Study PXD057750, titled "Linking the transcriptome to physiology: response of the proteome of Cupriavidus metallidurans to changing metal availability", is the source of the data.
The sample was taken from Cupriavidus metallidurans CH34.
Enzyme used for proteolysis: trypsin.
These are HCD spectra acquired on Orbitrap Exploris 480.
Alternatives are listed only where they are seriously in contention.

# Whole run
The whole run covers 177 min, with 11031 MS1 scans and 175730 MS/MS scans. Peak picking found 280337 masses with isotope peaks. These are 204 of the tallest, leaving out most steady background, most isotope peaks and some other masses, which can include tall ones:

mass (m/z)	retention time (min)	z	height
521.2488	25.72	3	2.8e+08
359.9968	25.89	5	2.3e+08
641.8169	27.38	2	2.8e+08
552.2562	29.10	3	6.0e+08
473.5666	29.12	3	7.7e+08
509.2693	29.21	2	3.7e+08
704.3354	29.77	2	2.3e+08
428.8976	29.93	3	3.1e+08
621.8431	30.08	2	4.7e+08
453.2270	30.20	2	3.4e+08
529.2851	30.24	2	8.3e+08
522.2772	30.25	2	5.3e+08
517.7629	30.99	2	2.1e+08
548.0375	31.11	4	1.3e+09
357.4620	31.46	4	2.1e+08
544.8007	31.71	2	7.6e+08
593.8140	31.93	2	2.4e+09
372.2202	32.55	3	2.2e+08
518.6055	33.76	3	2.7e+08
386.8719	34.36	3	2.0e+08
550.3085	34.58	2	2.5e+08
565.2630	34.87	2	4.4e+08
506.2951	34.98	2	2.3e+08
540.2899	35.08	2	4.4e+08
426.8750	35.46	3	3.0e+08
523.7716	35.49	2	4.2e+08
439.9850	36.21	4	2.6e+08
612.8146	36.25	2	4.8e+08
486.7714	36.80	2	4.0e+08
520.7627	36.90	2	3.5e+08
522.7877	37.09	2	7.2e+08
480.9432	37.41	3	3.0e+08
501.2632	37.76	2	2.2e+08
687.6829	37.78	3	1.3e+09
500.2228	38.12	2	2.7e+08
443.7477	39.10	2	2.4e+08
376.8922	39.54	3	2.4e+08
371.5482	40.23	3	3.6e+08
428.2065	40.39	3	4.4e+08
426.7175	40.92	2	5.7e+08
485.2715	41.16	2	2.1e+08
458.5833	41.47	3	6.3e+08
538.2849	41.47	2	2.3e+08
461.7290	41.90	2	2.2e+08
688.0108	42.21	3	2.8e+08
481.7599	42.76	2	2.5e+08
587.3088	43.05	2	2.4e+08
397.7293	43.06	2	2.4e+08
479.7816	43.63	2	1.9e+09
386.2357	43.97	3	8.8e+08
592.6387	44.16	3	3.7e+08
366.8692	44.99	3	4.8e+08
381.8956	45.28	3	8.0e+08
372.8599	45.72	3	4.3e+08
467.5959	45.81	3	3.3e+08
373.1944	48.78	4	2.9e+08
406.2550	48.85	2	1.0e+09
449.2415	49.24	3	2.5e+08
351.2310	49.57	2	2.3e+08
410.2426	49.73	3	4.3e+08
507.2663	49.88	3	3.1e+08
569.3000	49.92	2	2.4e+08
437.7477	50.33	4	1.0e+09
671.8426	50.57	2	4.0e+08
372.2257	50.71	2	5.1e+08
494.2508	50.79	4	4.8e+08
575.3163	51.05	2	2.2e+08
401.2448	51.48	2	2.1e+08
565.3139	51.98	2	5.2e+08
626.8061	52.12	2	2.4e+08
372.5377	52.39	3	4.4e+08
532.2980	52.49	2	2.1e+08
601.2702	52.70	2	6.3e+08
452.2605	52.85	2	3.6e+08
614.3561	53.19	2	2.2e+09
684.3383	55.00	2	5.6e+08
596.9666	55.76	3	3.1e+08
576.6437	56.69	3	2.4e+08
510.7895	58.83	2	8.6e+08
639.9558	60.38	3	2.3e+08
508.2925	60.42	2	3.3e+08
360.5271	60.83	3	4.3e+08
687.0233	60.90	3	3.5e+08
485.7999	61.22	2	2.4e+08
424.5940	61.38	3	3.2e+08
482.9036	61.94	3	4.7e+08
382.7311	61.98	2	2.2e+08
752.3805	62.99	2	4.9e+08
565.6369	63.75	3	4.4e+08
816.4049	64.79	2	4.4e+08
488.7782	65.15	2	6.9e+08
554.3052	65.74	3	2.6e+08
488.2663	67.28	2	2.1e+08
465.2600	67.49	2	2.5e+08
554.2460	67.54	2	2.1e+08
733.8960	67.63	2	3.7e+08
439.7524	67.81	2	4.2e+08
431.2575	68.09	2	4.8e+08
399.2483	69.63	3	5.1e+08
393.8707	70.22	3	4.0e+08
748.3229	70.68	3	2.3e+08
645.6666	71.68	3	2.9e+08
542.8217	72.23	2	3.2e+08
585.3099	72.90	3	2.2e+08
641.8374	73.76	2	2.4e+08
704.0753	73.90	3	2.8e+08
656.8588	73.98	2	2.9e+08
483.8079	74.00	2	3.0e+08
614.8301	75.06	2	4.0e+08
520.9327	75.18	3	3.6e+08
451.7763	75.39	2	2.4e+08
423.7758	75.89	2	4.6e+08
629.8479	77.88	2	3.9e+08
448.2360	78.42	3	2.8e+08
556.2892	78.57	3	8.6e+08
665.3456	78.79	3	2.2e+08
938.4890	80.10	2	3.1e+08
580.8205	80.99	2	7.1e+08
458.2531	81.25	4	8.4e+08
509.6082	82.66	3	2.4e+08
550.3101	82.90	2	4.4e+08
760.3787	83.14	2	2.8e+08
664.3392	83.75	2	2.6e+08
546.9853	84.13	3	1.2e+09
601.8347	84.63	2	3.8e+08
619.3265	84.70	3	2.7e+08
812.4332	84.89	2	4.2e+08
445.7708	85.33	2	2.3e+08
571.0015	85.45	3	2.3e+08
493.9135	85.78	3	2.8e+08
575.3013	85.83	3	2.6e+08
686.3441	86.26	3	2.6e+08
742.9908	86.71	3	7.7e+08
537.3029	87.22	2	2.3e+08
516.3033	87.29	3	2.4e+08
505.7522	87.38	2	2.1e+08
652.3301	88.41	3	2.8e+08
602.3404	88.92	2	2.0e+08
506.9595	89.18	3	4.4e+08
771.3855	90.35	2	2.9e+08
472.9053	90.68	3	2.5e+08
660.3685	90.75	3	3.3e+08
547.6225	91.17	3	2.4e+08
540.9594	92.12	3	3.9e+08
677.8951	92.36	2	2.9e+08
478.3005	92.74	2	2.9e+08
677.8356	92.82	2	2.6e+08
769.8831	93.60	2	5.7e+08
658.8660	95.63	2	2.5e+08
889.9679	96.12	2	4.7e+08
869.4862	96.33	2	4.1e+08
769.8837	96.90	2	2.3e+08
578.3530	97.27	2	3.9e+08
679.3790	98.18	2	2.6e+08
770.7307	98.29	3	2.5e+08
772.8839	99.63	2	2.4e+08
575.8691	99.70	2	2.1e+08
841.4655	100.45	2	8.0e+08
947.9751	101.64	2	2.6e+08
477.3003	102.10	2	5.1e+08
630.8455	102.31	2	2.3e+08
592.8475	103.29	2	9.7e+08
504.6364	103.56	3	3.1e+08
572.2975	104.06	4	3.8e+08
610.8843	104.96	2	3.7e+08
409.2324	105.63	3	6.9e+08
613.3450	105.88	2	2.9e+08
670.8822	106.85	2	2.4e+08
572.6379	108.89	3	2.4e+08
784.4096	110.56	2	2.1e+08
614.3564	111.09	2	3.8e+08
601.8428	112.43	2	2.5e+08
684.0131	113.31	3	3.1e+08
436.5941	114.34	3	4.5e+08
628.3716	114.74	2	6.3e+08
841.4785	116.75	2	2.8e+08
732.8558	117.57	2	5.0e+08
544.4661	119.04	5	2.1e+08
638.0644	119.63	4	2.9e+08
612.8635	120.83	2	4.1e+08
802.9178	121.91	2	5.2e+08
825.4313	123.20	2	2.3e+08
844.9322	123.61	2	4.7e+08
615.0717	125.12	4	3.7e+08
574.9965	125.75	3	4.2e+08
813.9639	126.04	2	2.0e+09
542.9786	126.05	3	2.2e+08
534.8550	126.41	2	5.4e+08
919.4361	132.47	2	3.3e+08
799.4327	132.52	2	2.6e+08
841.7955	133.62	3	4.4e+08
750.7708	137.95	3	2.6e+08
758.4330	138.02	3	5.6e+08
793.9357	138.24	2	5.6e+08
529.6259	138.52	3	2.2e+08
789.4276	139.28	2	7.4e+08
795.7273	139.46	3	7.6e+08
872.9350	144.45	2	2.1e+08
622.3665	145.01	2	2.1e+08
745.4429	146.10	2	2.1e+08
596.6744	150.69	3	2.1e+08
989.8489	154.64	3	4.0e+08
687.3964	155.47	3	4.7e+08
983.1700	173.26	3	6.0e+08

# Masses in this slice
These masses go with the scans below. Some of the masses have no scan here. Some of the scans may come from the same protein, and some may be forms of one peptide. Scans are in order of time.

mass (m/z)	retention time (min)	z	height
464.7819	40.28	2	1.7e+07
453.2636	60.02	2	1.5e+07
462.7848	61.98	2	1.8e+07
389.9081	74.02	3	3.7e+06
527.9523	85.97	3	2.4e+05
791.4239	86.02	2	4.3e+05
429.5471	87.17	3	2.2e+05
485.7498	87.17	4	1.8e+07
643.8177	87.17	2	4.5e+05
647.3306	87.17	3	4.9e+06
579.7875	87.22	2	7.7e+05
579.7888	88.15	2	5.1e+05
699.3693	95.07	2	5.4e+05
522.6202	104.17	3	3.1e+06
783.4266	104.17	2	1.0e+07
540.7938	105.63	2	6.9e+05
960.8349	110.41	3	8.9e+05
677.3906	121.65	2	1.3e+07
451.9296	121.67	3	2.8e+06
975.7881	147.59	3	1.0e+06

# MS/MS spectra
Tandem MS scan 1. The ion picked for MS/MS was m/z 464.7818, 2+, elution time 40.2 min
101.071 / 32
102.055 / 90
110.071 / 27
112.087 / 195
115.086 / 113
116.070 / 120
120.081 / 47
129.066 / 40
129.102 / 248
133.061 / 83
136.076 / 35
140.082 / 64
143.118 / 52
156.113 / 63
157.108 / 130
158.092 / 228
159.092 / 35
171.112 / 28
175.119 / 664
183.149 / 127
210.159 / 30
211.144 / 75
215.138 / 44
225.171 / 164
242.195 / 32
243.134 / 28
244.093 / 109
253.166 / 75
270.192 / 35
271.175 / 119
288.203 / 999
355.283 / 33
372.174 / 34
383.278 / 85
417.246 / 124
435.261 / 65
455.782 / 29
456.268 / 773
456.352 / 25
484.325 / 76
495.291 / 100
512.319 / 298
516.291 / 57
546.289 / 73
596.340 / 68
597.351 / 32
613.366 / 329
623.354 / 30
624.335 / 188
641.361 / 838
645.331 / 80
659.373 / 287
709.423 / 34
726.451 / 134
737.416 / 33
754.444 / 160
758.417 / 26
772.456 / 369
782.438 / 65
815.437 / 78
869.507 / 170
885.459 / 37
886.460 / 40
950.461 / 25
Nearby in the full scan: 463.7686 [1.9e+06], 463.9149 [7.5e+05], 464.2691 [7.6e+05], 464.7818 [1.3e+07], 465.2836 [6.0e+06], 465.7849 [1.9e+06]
Sequences that fit:
1. RLLEELR, 99%
Protein: Pyridoxal phosphate homeostasis protein (yggS, Q1LJ66)
Peak annotations: 175.119 y1, 288.203 y2, 417.246 y3, 546.289 y4, 659.373 y5, 772.456 y6, 270.192 b2, 383.278 b3, 512.319 b4, 641.361 b5, 754.444 b6, 157.108 y1-H2O, 158.092 y1-NH3, 271.175 y2-NH3, 253.166 b2-NH3, 495.291 b4-NH3, 623.354 b5-H2O, 624.335 b5-NH3, 737.416 b6-NH3, 242.195 a2, 355.283 a3, 484.325 a4, 613.366 a5, 726.451 a6, 455.782 p-H2O 2+, 456.268 p-NH3 2+, 215.138 int(LE-CO), 243.134 int(LE), 372.174 int(LEE), 102.055 imm(E), 112.087 imm(R-NH3)
Probably co-isolated: LGIEVNQR, 2+, precursor 464.76. Ions: 171.112 b2, 516.291 y4, 645.331 y5, 758.417 y6, 815.437 y7

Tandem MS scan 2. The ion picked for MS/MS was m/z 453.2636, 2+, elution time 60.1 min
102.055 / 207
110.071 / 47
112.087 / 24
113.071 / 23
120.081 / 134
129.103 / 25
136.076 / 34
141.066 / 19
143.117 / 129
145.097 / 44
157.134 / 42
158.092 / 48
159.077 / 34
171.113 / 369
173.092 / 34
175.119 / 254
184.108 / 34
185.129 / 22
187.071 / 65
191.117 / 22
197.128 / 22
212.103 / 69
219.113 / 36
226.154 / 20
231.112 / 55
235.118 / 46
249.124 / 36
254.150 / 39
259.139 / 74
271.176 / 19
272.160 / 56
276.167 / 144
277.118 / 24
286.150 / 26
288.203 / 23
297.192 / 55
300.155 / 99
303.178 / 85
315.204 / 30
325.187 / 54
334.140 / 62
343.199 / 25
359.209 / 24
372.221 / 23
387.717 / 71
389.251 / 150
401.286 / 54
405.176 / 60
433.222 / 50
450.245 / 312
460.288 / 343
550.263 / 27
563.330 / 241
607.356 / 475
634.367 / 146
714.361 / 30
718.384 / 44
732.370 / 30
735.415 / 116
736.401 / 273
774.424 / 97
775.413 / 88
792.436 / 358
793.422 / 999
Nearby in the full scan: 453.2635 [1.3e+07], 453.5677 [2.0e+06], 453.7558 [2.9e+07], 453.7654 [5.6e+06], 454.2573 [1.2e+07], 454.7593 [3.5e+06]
Sequences that fit:
1. IGTAIFGAR, 99%
Protein: Pyridoxal phosphate homeostasis protein (yggS, Q1LJ66)
Peak annotations: 175.119 y1, 303.178 y3, 450.245 y4, 563.330 y5, 634.367 y6, 735.415 y7, 792.436 y8, 171.113 b2, 272.160 b3, 343.199 b4, 158.092 y1-NH3, 286.150 y3-NH3, 433.222 y4-NH3, 718.384 y7-NH3, 359.209 y7-H2O 2+, 774.424 y8-H2O, 775.413 y8-NH3, 387.717 y8-H2O 2+, 254.150 b3-H2O, 325.187 b4-H2O, 143.117 a2, 315.204 a4, 141.066 int(GT-H2O), 145.097 int(TA-CO), 157.134 int(AI-CO), 159.077 int(GT), 173.092 int(TA), 185.129 int(AI), 112.087 imm(R-NH3), 120.081 imm(F)
Probably co-isolated: LGEFAITR, 2+, precursor 453.76. Ions: 276.167 y2, 300.155 b3, 389.251 y3, 460.288 y4, 607.356 y5, 736.401 y6, 793.422 y7

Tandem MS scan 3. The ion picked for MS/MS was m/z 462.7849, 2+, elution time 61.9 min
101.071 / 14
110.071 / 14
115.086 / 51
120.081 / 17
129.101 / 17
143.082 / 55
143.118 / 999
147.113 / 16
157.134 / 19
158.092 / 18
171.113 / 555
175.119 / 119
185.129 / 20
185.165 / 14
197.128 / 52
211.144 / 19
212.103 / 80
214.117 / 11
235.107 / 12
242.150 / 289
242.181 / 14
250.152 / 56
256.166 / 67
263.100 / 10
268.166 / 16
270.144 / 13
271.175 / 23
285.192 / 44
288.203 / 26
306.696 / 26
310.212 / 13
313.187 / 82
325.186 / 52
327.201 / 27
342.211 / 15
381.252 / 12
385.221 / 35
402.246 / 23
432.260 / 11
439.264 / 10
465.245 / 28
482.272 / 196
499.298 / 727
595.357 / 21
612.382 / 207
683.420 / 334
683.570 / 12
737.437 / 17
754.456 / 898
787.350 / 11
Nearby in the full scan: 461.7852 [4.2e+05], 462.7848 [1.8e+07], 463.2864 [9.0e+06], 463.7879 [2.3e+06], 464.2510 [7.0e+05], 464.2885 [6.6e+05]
Sequences that fit:
1. AVAALPNLR, 99%
Protein: Pyridoxal phosphate homeostasis protein (yggS, Q1LJ66)
Peak annotations: 175.119 y1, 288.203 y2, 402.246 y3, 499.298 y4, 250.152 y4 2+, 612.382 y5, 306.696 y5 2+, 683.420 y6, 342.211 y6 2+, 754.456 y7, 171.113 b2, 242.150 b3, 313.187 b4, 158.092 y1-NH3, 271.175 y2-NH3, 385.221 y3-NH3, 482.272 y4-NH3, 595.357 y5-NH3, 737.437 y7-NH3, 143.118 a2, 285.192 a4, 115.086 int(AA-CO), 143.082 int(AA), 157.134 int(AL-CO), 185.129 int(AL), 211.144 int(LP), 212.103 int(PN), 256.166 int(AAL), 325.186 int(LPN)

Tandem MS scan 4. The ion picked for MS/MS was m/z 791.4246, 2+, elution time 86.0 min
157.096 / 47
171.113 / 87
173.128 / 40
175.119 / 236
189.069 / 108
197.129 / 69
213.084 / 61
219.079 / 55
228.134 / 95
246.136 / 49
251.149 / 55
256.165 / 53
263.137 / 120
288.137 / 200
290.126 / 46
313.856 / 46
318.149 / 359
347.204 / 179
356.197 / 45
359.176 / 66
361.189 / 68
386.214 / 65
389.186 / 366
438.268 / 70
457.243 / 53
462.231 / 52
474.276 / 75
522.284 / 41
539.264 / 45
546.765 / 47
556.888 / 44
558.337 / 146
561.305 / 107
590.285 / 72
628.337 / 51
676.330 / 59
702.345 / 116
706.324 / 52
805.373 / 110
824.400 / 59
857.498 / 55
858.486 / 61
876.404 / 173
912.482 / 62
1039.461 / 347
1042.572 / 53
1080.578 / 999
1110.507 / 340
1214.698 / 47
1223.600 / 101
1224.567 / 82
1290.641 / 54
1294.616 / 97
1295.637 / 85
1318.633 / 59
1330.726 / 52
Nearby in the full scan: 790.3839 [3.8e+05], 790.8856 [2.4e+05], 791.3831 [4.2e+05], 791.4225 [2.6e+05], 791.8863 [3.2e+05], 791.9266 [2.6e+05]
Sequences that fit:
1. GLM[+15.9949]AIPAPAADLAAQR, 90%
Protein: Pyridoxal phosphate homeostasis protein (yggS, Q1LJ66)
Peak annotations: 175.119 y1, 558.337 y5, 912.482 y9, 1080.578 y11, 171.113 b2, 318.149 b3, 389.186 b4, 361.189 a4, 256.165 int(LAA)
Probably co-isolated: MGVALAYAEDVDTAR, 2+, precursor 791.38. Ions: 189.069 b2, 288.137 b3, 347.204 y3, 359.176 b4, 462.231 y4, 676.330 y6, 805.373 y7, 876.404 y8, 1110.507 y10

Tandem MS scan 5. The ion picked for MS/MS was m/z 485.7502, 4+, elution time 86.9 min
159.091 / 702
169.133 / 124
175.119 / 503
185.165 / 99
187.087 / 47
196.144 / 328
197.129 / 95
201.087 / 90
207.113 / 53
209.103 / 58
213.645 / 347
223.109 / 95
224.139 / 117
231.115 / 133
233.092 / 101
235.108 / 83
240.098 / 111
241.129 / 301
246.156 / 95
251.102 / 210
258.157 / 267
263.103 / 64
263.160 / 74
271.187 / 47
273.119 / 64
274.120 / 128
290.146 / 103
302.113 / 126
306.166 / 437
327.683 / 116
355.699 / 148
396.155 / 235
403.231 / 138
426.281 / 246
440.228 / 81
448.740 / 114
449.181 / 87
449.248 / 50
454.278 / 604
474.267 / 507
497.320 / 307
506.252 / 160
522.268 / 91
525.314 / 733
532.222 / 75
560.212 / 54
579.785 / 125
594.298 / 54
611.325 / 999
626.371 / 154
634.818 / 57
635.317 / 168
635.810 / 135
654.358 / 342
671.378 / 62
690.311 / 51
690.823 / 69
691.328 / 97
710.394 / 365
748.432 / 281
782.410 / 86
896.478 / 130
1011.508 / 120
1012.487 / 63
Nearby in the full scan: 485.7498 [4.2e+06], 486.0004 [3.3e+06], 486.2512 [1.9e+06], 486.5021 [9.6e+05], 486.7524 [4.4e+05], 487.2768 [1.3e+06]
Sequences that fit:
1. TRPVAEQFDWVHAIDR, 99%
Protein: Pyridoxal phosphate homeostasis protein (yggS, Q1LJ66)
Peak annotations: 175.119 y1, 290.146 y2, 403.231 y3, 474.267 y4, 611.325 y5, 306.166 y5 2+, 710.394 y6, 355.699 y6 2+, 896.478 y7, 448.740 y7 2+, 1011.508 y8, 506.252 y8 2+, 579.785 y9 2+, 258.157 b2, 454.278 b4, 525.314 b5, 263.160 b5 2+, 654.358 b6, 327.683 b6 2+, 782.410 b7, 273.119 y2-NH3, 594.298 y5-NH3, 440.228 y7-NH3 2+, 634.818 y10-H2O 2+, 241.129 b2-NH3, 426.281 a4, 497.320 a5, 169.133 int(PV-CO), 197.129 int(PV), 201.087 int(AE), 209.103 int(HA), 235.108 int(FD-CO), 263.103 int(FD), 274.120 int(DW-CO), 302.113 int(DW), 449.181 int(FDW), 159.091 imm(W)

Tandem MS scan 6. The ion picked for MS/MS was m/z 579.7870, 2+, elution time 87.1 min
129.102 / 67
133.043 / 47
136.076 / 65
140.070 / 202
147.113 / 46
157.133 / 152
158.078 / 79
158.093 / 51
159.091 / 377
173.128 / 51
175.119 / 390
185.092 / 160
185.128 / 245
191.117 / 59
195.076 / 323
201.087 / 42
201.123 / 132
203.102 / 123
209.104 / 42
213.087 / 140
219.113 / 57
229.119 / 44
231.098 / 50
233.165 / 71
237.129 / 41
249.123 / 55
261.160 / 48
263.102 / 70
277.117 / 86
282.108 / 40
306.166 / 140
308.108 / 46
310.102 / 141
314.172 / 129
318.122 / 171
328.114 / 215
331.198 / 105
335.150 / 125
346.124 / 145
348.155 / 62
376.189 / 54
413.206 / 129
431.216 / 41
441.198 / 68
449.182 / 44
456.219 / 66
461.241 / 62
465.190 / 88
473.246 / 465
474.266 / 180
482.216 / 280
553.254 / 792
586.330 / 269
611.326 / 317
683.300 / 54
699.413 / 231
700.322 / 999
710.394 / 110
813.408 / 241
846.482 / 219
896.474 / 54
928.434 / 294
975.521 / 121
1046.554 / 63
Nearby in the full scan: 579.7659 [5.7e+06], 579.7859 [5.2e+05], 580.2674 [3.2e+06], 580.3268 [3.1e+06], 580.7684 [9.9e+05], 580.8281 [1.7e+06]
Against scan 5, this peptide measures about 781.41 Da lighter. Shared peaks include that scan's y1, y4, y5, y5 2+, y6 and y7.
Sequences that fit:
1. FDWVHAIDR, 99%
Protein: Pyridoxal phosphate homeostasis protein (yggS, Q1LJ66)
Peak annotations: 175.119 y1, 474.266 y4, 611.326 y5, 306.166 y5 2+, 710.394 y6, 896.474 y7, 263.102 b2, 449.182 b3, 158.093 y1-NH3, 159.091 imm(W)

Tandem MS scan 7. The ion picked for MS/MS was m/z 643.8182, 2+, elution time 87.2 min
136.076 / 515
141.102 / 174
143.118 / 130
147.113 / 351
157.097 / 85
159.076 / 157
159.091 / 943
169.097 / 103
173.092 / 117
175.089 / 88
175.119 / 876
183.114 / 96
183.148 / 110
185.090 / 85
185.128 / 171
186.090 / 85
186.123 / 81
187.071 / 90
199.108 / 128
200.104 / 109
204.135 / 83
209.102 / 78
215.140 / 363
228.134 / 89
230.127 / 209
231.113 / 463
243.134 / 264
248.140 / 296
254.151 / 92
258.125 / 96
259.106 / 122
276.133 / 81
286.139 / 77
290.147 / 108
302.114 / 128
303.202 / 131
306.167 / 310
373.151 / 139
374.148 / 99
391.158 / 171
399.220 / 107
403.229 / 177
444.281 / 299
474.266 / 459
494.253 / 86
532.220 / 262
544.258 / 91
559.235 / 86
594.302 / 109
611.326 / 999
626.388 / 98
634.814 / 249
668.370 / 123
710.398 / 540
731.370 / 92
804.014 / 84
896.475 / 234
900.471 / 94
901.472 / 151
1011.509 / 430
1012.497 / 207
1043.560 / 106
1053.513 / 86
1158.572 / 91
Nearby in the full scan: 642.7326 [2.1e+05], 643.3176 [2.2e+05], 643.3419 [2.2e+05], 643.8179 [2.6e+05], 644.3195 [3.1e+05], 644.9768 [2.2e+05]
Against scan 6, this peptide measures about 128.06 Da heavier. Shared peaks include that scan's y1, y4, y5, y5 2+, y6 and y7. Moved by the same mass: scan 6's b2 to 391.158 (b3 here).
Sequences that fit:
1. QFDWVHAIDR, 99%
Protein: Pyridoxal phosphate homeostasis protein (yggS, Q1LJ66)
Peak annotations: 175.119 y1, 290.147 y2, 403.229 y3, 474.266 y4, 611.326 y5, 306.167 y5 2+, 710.398 y6, 896.475 y7, 1011.509 y8, 1158.572 y9, 276.133 b2, 391.158 b3, 594.302 y5-NH3, 258.125 b2-H2O, 259.106 b2-NH3, 373.151 b3-H2O, 559.235 b4-H2O, 248.140 a2, 634.814 p-H2O 2+, 185.128 int(AI), 209.102 int(HA), 302.114 int(DW), 494.253 int(WVHA), 159.091 imm(W)

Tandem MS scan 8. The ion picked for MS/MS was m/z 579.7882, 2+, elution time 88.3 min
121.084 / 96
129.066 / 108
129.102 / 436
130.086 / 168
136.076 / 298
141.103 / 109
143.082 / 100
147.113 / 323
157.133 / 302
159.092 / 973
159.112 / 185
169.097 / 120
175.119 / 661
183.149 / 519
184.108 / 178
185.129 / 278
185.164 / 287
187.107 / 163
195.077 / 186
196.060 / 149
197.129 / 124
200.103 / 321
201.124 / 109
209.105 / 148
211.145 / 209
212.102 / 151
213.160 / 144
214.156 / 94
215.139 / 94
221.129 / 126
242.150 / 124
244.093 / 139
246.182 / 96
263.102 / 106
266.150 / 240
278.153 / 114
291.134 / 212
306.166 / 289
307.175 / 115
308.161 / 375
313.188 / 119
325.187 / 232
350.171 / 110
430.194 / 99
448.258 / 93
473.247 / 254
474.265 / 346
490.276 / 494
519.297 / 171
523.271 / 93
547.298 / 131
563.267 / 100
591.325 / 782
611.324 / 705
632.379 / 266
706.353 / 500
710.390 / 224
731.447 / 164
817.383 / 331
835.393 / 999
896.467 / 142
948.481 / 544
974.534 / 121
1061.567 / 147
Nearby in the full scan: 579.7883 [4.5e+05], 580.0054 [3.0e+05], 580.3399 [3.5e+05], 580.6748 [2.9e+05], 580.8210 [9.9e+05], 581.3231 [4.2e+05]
Same precursor as scan 6. The peaks in common include scan 6's b2, y1, y4, y5, y5 2+, y6 and y7.
Sequences that fit:
1. FDWVHAIDR, 99%
Protein: Pyridoxal phosphate homeostasis protein (yggS, Q1LJ66)
Peak annotations: 175.119 y1, 474.265 y4, 611.324 y5, 306.166 y5 2+, 710.390 y6, 896.467 y7, 263.102 b2, 159.092 imm(W)

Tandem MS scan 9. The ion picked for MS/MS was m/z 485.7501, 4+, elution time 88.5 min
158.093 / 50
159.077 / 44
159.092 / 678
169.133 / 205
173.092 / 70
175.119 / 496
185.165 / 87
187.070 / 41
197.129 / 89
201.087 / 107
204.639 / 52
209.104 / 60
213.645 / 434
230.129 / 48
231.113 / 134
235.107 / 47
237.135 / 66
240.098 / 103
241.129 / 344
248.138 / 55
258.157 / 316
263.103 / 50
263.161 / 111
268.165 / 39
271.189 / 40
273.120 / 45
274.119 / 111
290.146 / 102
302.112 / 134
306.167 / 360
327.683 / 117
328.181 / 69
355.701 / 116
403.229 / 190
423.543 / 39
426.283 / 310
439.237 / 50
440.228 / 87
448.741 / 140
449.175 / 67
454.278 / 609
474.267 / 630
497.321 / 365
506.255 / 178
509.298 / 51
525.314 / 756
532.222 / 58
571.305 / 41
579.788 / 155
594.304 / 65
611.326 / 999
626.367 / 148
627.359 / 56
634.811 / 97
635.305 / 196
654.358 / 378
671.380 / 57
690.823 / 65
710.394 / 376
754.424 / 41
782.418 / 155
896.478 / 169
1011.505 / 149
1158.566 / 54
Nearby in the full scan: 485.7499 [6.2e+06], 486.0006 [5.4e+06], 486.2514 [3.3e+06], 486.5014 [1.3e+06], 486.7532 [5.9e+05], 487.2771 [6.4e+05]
The same precursor as scan 5, but 2 min later. The peaks in common include that scan's y5 2+, y6, y6 2+, y7, y7 2+, y8, y8 2+ and y9 2+.
Sequences that fit:
1. TRPVAEQFDWVHAIDR, 99%
Protein: Pyridoxal phosphate homeostasis protein (yggS, Q1LJ66)
Peak annotations: 175.119 y1, 290.146 y2, 403.229 y3, 474.267 y4, 611.326 y5, 306.167 y5 2+, 710.394 y6, 355.701 y6 2+, 896.478 y7, 448.741 y7 2+, 1011.505 y8, 506.255 y8 2+, 1158.566 y9, 579.788 y9 2+, 258.157 b2, 454.278 b4, 525.314 b5, 263.161 b5 2+, 654.358 b6, 327.683 b6 2+, 782.418 b7, 158.093 y1-NH3, 273.120 y2-NH3, 594.304 y5-NH3, 440.228 y7-NH3 2+, 634.811 y10-H2O 2+, 635.305 y10-NH3 2+, 241.129 b2-NH3, 426.283 a4, 497.321 a5, 626.367 a6, 754.424 a7, 169.133 int(PV-CO), 173.092 int(AE-CO), 197.129 int(PV), 201.087 int(AE), 209.104 int(HA), 235.107 int(FD-CO), 237.135 int(VH), 263.103 int(FD), 268.165 int(PVA), 274.119 int(DW-CO), 302.112 int(DW), 159.092 imm(W)

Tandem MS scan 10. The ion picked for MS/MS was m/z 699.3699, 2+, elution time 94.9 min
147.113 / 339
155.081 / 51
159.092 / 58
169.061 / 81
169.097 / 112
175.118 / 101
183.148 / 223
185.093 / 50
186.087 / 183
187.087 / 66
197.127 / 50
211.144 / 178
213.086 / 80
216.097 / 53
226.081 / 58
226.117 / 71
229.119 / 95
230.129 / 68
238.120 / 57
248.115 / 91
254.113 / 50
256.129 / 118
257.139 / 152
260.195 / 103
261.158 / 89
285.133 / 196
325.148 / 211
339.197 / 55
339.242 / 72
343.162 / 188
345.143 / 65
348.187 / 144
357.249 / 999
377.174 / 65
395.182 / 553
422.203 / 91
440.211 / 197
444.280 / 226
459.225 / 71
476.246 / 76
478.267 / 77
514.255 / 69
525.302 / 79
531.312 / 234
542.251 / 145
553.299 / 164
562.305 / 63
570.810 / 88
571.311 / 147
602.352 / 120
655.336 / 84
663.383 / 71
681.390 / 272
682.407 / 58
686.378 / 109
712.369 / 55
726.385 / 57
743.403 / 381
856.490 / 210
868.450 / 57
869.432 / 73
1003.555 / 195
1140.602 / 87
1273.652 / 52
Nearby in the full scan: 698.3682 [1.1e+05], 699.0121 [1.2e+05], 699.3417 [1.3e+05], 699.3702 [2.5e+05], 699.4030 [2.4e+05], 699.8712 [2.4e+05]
Sequences that fit:
1. AWHFIGPLQSNK, 99%
Protein: Pyridoxal phosphate homeostasis protein (yggS, Q1LJ66)
Peak annotations: 147.113 y1, 261.158 y2, 348.187 y3, 476.246 y4, 686.378 y6, 743.403 y7, 856.490 y8, 1003.555 y9, 1140.602 y10, 570.810 y10 2+, 395.182 b3, 542.251 b4, 655.336 b5, 459.225 y4-NH3, 726.385 y7-NH3, 562.305 y10-NH3 2+, 377.174 b3-H2O, 230.129 a2, 514.255 a4, 159.092 imm(W)

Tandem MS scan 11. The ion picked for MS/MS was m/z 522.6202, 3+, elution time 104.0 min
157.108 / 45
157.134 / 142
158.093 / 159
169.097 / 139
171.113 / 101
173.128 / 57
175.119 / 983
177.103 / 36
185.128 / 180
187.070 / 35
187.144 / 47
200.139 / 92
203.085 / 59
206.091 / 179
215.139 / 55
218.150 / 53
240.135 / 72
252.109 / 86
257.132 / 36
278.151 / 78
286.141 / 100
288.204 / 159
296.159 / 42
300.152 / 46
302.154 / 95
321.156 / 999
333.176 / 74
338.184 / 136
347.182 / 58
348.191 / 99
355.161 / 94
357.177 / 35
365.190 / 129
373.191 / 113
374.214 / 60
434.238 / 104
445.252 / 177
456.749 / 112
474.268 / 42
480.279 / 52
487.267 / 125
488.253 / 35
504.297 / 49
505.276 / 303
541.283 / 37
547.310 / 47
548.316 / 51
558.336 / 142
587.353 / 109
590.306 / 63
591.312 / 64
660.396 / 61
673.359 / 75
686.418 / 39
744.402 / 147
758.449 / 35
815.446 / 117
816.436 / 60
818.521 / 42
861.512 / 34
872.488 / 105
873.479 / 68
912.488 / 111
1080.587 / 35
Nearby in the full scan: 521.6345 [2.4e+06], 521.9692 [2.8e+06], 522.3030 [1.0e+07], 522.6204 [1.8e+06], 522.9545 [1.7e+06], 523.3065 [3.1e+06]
Compared with scan 4, the neutral mass is about 16.00 Da lighter. Shared peaks include scan 4's b2, y1, y5, y9 and y11. Moved by the same mass: that scan's b3 to 302.154, b4 to 373.191.
Sequences that fit:
1. GLMAIPAPAADLAAQR, 99%
Protein: Pyridoxal phosphate homeostasis protein (yggS, Q1LJ66)
Peak annotations: 175.119 y1, 374.214 y3, 445.252 y4, 558.336 y5, 673.359 y6, 744.402 y7, 815.446 y8, 912.488 y9, 456.749 y9 2+, 1080.587 y11, 171.113 b2, 302.154 b3, 373.191 b4, 157.108 y1-H2O, 158.093 y1-NH3, 240.135 int(APA), 355.161 int(PAAD)
Probably co-isolated: HNLPQLSILTLDAK, 3+, precursor 521.63. Ions: 218.150 y2, 252.109 b2, 333.176 y3, 365.190 b3, 547.310 y5, 590.306 b5, 660.396 y6

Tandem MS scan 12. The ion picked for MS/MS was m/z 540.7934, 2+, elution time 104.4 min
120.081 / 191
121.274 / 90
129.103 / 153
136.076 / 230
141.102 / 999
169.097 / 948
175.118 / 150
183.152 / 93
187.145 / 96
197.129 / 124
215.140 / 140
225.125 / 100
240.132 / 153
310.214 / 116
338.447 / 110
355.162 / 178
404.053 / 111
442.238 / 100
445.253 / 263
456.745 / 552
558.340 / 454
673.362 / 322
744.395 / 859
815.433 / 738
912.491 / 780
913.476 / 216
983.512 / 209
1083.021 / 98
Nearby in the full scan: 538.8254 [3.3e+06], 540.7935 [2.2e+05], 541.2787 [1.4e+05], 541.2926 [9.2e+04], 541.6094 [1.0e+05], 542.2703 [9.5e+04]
Against scan 11, this peptide measures about 485.27 Da lighter. Shared peaks include that scan's y1, y4, y5, y6, y7, y8, y9 and y9 2+.
Sequences that fit:
1. PAPAADLAAQR, 99%
Protein: Pyridoxal phosphate homeostasis protein (yggS, Q1LJ66)
Peak annotations: 175.118 y1, 445.253 y4, 558.340 y5, 673.362 y6, 744.395 y7, 815.433 y8, 912.491 y9, 456.745 y9 2+, 983.512 y10, 169.097 b2, 141.102 a2, 240.132 int(APA), 355.162 int(PAAD)

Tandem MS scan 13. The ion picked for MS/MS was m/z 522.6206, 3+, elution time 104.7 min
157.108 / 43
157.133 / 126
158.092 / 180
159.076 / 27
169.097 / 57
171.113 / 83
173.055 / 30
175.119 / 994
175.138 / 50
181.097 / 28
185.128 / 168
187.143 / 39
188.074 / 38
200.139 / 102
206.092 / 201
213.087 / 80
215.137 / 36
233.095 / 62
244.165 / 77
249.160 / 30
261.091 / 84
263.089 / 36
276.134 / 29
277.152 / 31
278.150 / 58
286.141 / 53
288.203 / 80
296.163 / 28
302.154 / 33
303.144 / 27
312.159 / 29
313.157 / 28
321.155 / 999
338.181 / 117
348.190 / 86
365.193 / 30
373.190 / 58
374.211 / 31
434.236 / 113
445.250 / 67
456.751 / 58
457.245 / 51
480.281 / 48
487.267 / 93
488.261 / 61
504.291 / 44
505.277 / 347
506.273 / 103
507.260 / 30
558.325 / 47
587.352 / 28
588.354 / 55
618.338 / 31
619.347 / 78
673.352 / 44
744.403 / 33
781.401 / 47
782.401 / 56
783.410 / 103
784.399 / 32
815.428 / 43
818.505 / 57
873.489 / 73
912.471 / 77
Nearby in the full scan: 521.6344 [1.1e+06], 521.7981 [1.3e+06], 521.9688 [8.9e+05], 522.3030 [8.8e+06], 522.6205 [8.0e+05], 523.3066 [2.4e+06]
The same precursor as scan 11. Shared peaks include scan 11's y1, y3, y4, y5, y6, y7, y8 and y9 2+.
Sequences that fit:
1. GLMAIPAPAADLAAQR, 98%
Protein: Pyridoxal phosphate homeostasis protein (yggS, Q1LJ66)
Peak annotations: 175.119 y1, 374.211 y3, 445.250 y4, 558.325 y5, 673.352 y6, 744.403 y7, 815.428 y8, 456.751 y9 2+, 171.113 b2, 302.154 b3, 373.190 b4, 157.108 y1-H2O, 158.092 y1-NH3

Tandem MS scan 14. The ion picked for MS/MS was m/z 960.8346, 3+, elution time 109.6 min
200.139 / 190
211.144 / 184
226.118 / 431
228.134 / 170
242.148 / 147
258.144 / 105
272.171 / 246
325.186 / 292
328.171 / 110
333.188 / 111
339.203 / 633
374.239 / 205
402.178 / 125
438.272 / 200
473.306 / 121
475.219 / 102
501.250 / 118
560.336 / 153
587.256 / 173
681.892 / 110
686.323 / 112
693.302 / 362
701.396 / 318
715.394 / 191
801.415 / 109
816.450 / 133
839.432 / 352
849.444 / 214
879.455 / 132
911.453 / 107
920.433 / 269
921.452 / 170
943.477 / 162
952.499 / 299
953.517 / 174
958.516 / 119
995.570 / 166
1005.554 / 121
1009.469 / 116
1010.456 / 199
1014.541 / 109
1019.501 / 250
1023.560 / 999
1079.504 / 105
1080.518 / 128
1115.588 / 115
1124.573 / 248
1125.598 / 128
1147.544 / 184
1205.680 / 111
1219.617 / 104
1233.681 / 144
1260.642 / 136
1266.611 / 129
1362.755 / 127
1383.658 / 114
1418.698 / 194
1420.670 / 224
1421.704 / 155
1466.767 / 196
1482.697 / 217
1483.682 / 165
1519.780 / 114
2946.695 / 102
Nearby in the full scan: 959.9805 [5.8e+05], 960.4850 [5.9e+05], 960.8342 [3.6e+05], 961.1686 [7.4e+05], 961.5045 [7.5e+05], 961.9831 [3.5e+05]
Sequences that fit:
1. LSAQRPADLAPLQVC[+57.0215]IQVNISNEDTK, 90%
Protein: Pyridoxal phosphate homeostasis protein (yggS, Q1LJ66)
Peak annotations: 693.302 y6, 920.433 y8, 1019.501 y9, 1147.544 y10, 1260.642 y11, 1420.670 y12, 839.432 b8, 1023.560 b10, 1233.681 b12, 501.250 y9-H2O 2+, 1005.554 b10-H2O, 339.203 int(PLQ), 402.178 int(C[+57.0215]IQ), 438.272 int(PLQV)

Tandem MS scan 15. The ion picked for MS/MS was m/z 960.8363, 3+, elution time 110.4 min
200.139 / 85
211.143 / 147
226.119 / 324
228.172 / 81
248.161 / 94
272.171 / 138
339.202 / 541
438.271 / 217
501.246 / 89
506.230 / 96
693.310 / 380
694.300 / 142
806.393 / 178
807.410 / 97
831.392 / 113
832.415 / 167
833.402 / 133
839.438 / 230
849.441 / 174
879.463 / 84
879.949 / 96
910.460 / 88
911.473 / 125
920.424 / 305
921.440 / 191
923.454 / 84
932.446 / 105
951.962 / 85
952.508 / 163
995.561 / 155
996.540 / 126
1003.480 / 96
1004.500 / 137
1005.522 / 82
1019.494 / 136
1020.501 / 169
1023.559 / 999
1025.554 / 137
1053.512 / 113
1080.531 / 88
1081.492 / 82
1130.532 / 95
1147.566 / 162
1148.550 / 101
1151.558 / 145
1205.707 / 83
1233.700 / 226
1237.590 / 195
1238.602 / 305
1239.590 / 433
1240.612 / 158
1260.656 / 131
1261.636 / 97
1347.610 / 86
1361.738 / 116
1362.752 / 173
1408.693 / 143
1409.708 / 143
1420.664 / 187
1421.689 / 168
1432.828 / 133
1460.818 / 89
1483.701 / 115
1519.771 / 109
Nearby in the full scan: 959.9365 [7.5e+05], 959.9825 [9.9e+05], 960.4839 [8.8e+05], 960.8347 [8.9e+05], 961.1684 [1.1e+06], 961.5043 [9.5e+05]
Same precursor as scan 14. Recurring here: scan 14's b10, b12, y6, y8, y9, y10, y11 and y12.
Sequences that fit:
1. LSAQRPADLAPLQVC[+57.0215]IQVNISNEDTK, 99%
Protein: Pyridoxal phosphate homeostasis protein (yggS, Q1LJ66)
Peak annotations: 248.161 y2, 693.310 y6, 806.393 y7, 920.424 y8, 1019.494 y9, 1147.566 y10, 1260.656 y11, 1420.664 y12, 1519.771 y13, 839.438 b8, 952.508 b9, 1023.559 b10, 1233.700 b12, 1361.738 b13, 1460.818 b14, 501.246 y9-H2O 2+, 1130.532 y10-NH3, 995.561 a10, 1205.707 a12, 1432.828 a14, 339.202 int(PLQ), 438.271 int(PLQV), 1020.501 y9 isotope, 1362.752 b13 isotope

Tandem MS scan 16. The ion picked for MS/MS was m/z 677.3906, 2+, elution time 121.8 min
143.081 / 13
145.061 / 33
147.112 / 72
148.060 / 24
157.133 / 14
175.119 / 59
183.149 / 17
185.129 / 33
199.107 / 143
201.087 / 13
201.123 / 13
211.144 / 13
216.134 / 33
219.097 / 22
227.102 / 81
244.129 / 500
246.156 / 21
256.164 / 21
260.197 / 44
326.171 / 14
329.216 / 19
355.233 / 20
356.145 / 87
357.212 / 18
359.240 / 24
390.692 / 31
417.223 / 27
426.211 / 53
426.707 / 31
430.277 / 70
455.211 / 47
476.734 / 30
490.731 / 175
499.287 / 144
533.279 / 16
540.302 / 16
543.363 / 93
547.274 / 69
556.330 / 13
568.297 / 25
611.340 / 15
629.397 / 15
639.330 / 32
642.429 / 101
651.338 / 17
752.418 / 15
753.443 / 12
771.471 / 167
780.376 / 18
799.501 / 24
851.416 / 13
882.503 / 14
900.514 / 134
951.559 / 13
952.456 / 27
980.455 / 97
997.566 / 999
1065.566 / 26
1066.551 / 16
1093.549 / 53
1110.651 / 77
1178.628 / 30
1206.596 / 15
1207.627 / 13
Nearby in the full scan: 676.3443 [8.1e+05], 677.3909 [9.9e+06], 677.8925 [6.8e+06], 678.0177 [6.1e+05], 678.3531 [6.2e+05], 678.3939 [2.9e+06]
Sequences that fit:
1. SGVLPEEVLALAR, 99%
Protein: Pyridoxal phosphate homeostasis protein (yggS, Q1LJ66)
Peak annotations: 175.119 y1, 246.156 y2, 359.240 y3, 430.277 y4, 543.363 y5, 642.429 y6, 771.471 y7, 900.514 y8, 997.566 y9, 499.287 y9 2+, 1110.651 y10, 145.061 b2, 244.129 b3, 357.212 b4, 882.503 y8-H2O, 216.134 a3, 329.216 a4, 157.133 int(LA-CO), 183.149 int(LP-CO), 185.129 int(LA), 199.107 int(PE-CO), 211.144 int(LP), 227.102 int(PE), 256.164 int(ALA), 356.145 int(PEE), 455.211 int(PEEV), 568.297 int(PEEVL), 639.330 int(PEEVLA)

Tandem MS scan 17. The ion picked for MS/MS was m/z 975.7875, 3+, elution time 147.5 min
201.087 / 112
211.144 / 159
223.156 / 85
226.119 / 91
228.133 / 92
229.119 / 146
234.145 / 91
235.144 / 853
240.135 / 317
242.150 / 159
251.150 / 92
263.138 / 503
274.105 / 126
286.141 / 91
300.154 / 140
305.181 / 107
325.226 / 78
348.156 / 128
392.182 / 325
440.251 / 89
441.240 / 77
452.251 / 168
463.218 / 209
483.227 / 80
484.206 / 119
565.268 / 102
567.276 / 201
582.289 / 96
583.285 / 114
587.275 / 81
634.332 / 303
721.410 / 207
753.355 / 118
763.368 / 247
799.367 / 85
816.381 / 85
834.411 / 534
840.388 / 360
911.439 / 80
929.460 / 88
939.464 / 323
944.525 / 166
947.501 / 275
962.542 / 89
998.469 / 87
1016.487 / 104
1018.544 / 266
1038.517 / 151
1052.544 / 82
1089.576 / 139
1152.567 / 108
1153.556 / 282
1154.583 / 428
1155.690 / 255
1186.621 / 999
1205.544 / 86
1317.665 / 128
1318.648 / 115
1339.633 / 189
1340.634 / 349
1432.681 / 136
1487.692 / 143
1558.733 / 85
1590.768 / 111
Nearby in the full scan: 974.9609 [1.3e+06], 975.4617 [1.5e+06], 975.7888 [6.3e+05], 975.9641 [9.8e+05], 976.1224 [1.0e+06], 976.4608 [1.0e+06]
Sequences that fit:
1. QSGLDVDTLSMGMSADMPAAIAEGATMVR, 90%
Protein: Pyridoxal phosphate homeostasis protein (yggS, Q1LJ66)
Peak annotations: 634.332 y6, 763.368 y7, 834.411 y8, 947.501 y9, 1018.544 y10, 1089.576 y11, 1186.621 y12, 1317.665 y13, 1432.681 y14, 1590.768 y16, 816.381 b8, 929.460 b9, 1016.487 b10, 483.227 b5-H2O, 484.206 b5-NH3, 582.289 b6-H2O, 911.439 b9-H2O, 998.469 b10-H2O, 240.135 int(PAA), 274.105 int(SAD), 286.141 int(GLD)

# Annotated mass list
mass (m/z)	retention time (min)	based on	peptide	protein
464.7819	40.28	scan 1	RLLEELR	yggS
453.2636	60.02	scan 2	IGTAIFGAR	yggS
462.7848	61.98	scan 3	AVAALPNLR	yggS
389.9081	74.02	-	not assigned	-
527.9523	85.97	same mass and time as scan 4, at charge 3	GLM[+15.9949]AIPAPAADLAAQR	yggS
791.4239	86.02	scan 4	GLM[+15.9949]AIPAPAADLAAQR	yggS
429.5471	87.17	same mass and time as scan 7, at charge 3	QFDWVHAIDR	yggS
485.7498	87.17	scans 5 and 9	TRPVAEQFDWVHAIDR	yggS
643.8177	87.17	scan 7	QFDWVHAIDR	yggS
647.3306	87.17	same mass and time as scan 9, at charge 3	TRPVAEQFDWVHAIDR	yggS
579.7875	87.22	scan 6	FDWVHAIDR	yggS
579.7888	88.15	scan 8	FDWVHAIDR	yggS
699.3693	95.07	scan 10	AWHFIGPLQSNK	yggS
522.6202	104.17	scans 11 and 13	GLMAIPAPAADLAAQR	yggS
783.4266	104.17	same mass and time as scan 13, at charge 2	GLMAIPAPAADLAAQR	yggS
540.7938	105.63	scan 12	PAPAADLAAQR	yggS
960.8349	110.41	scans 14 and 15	LSAQRPADLAPLQVC[+57.0215]IQVNISNEDTK	yggS
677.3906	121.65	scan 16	SGVLPEEVLALAR	yggS
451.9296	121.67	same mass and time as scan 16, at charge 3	SGVLPEEVLALAR	yggS
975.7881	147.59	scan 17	QSGLDVDTLSMGMSADMPAAIAEGATMVR	yggS

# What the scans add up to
- Scans 1, 2, 3, 4, 5, 6, 7, 8, 9, 10, 11, 12, 13, 14, 15, 16 and 17: 12 peptides of Pyridoxal phosphate homeostasis protein (yggS, Q1LJ66). These scans cover residues 77-104, 111-158, 161-176 and 184-228 of its 229 residues.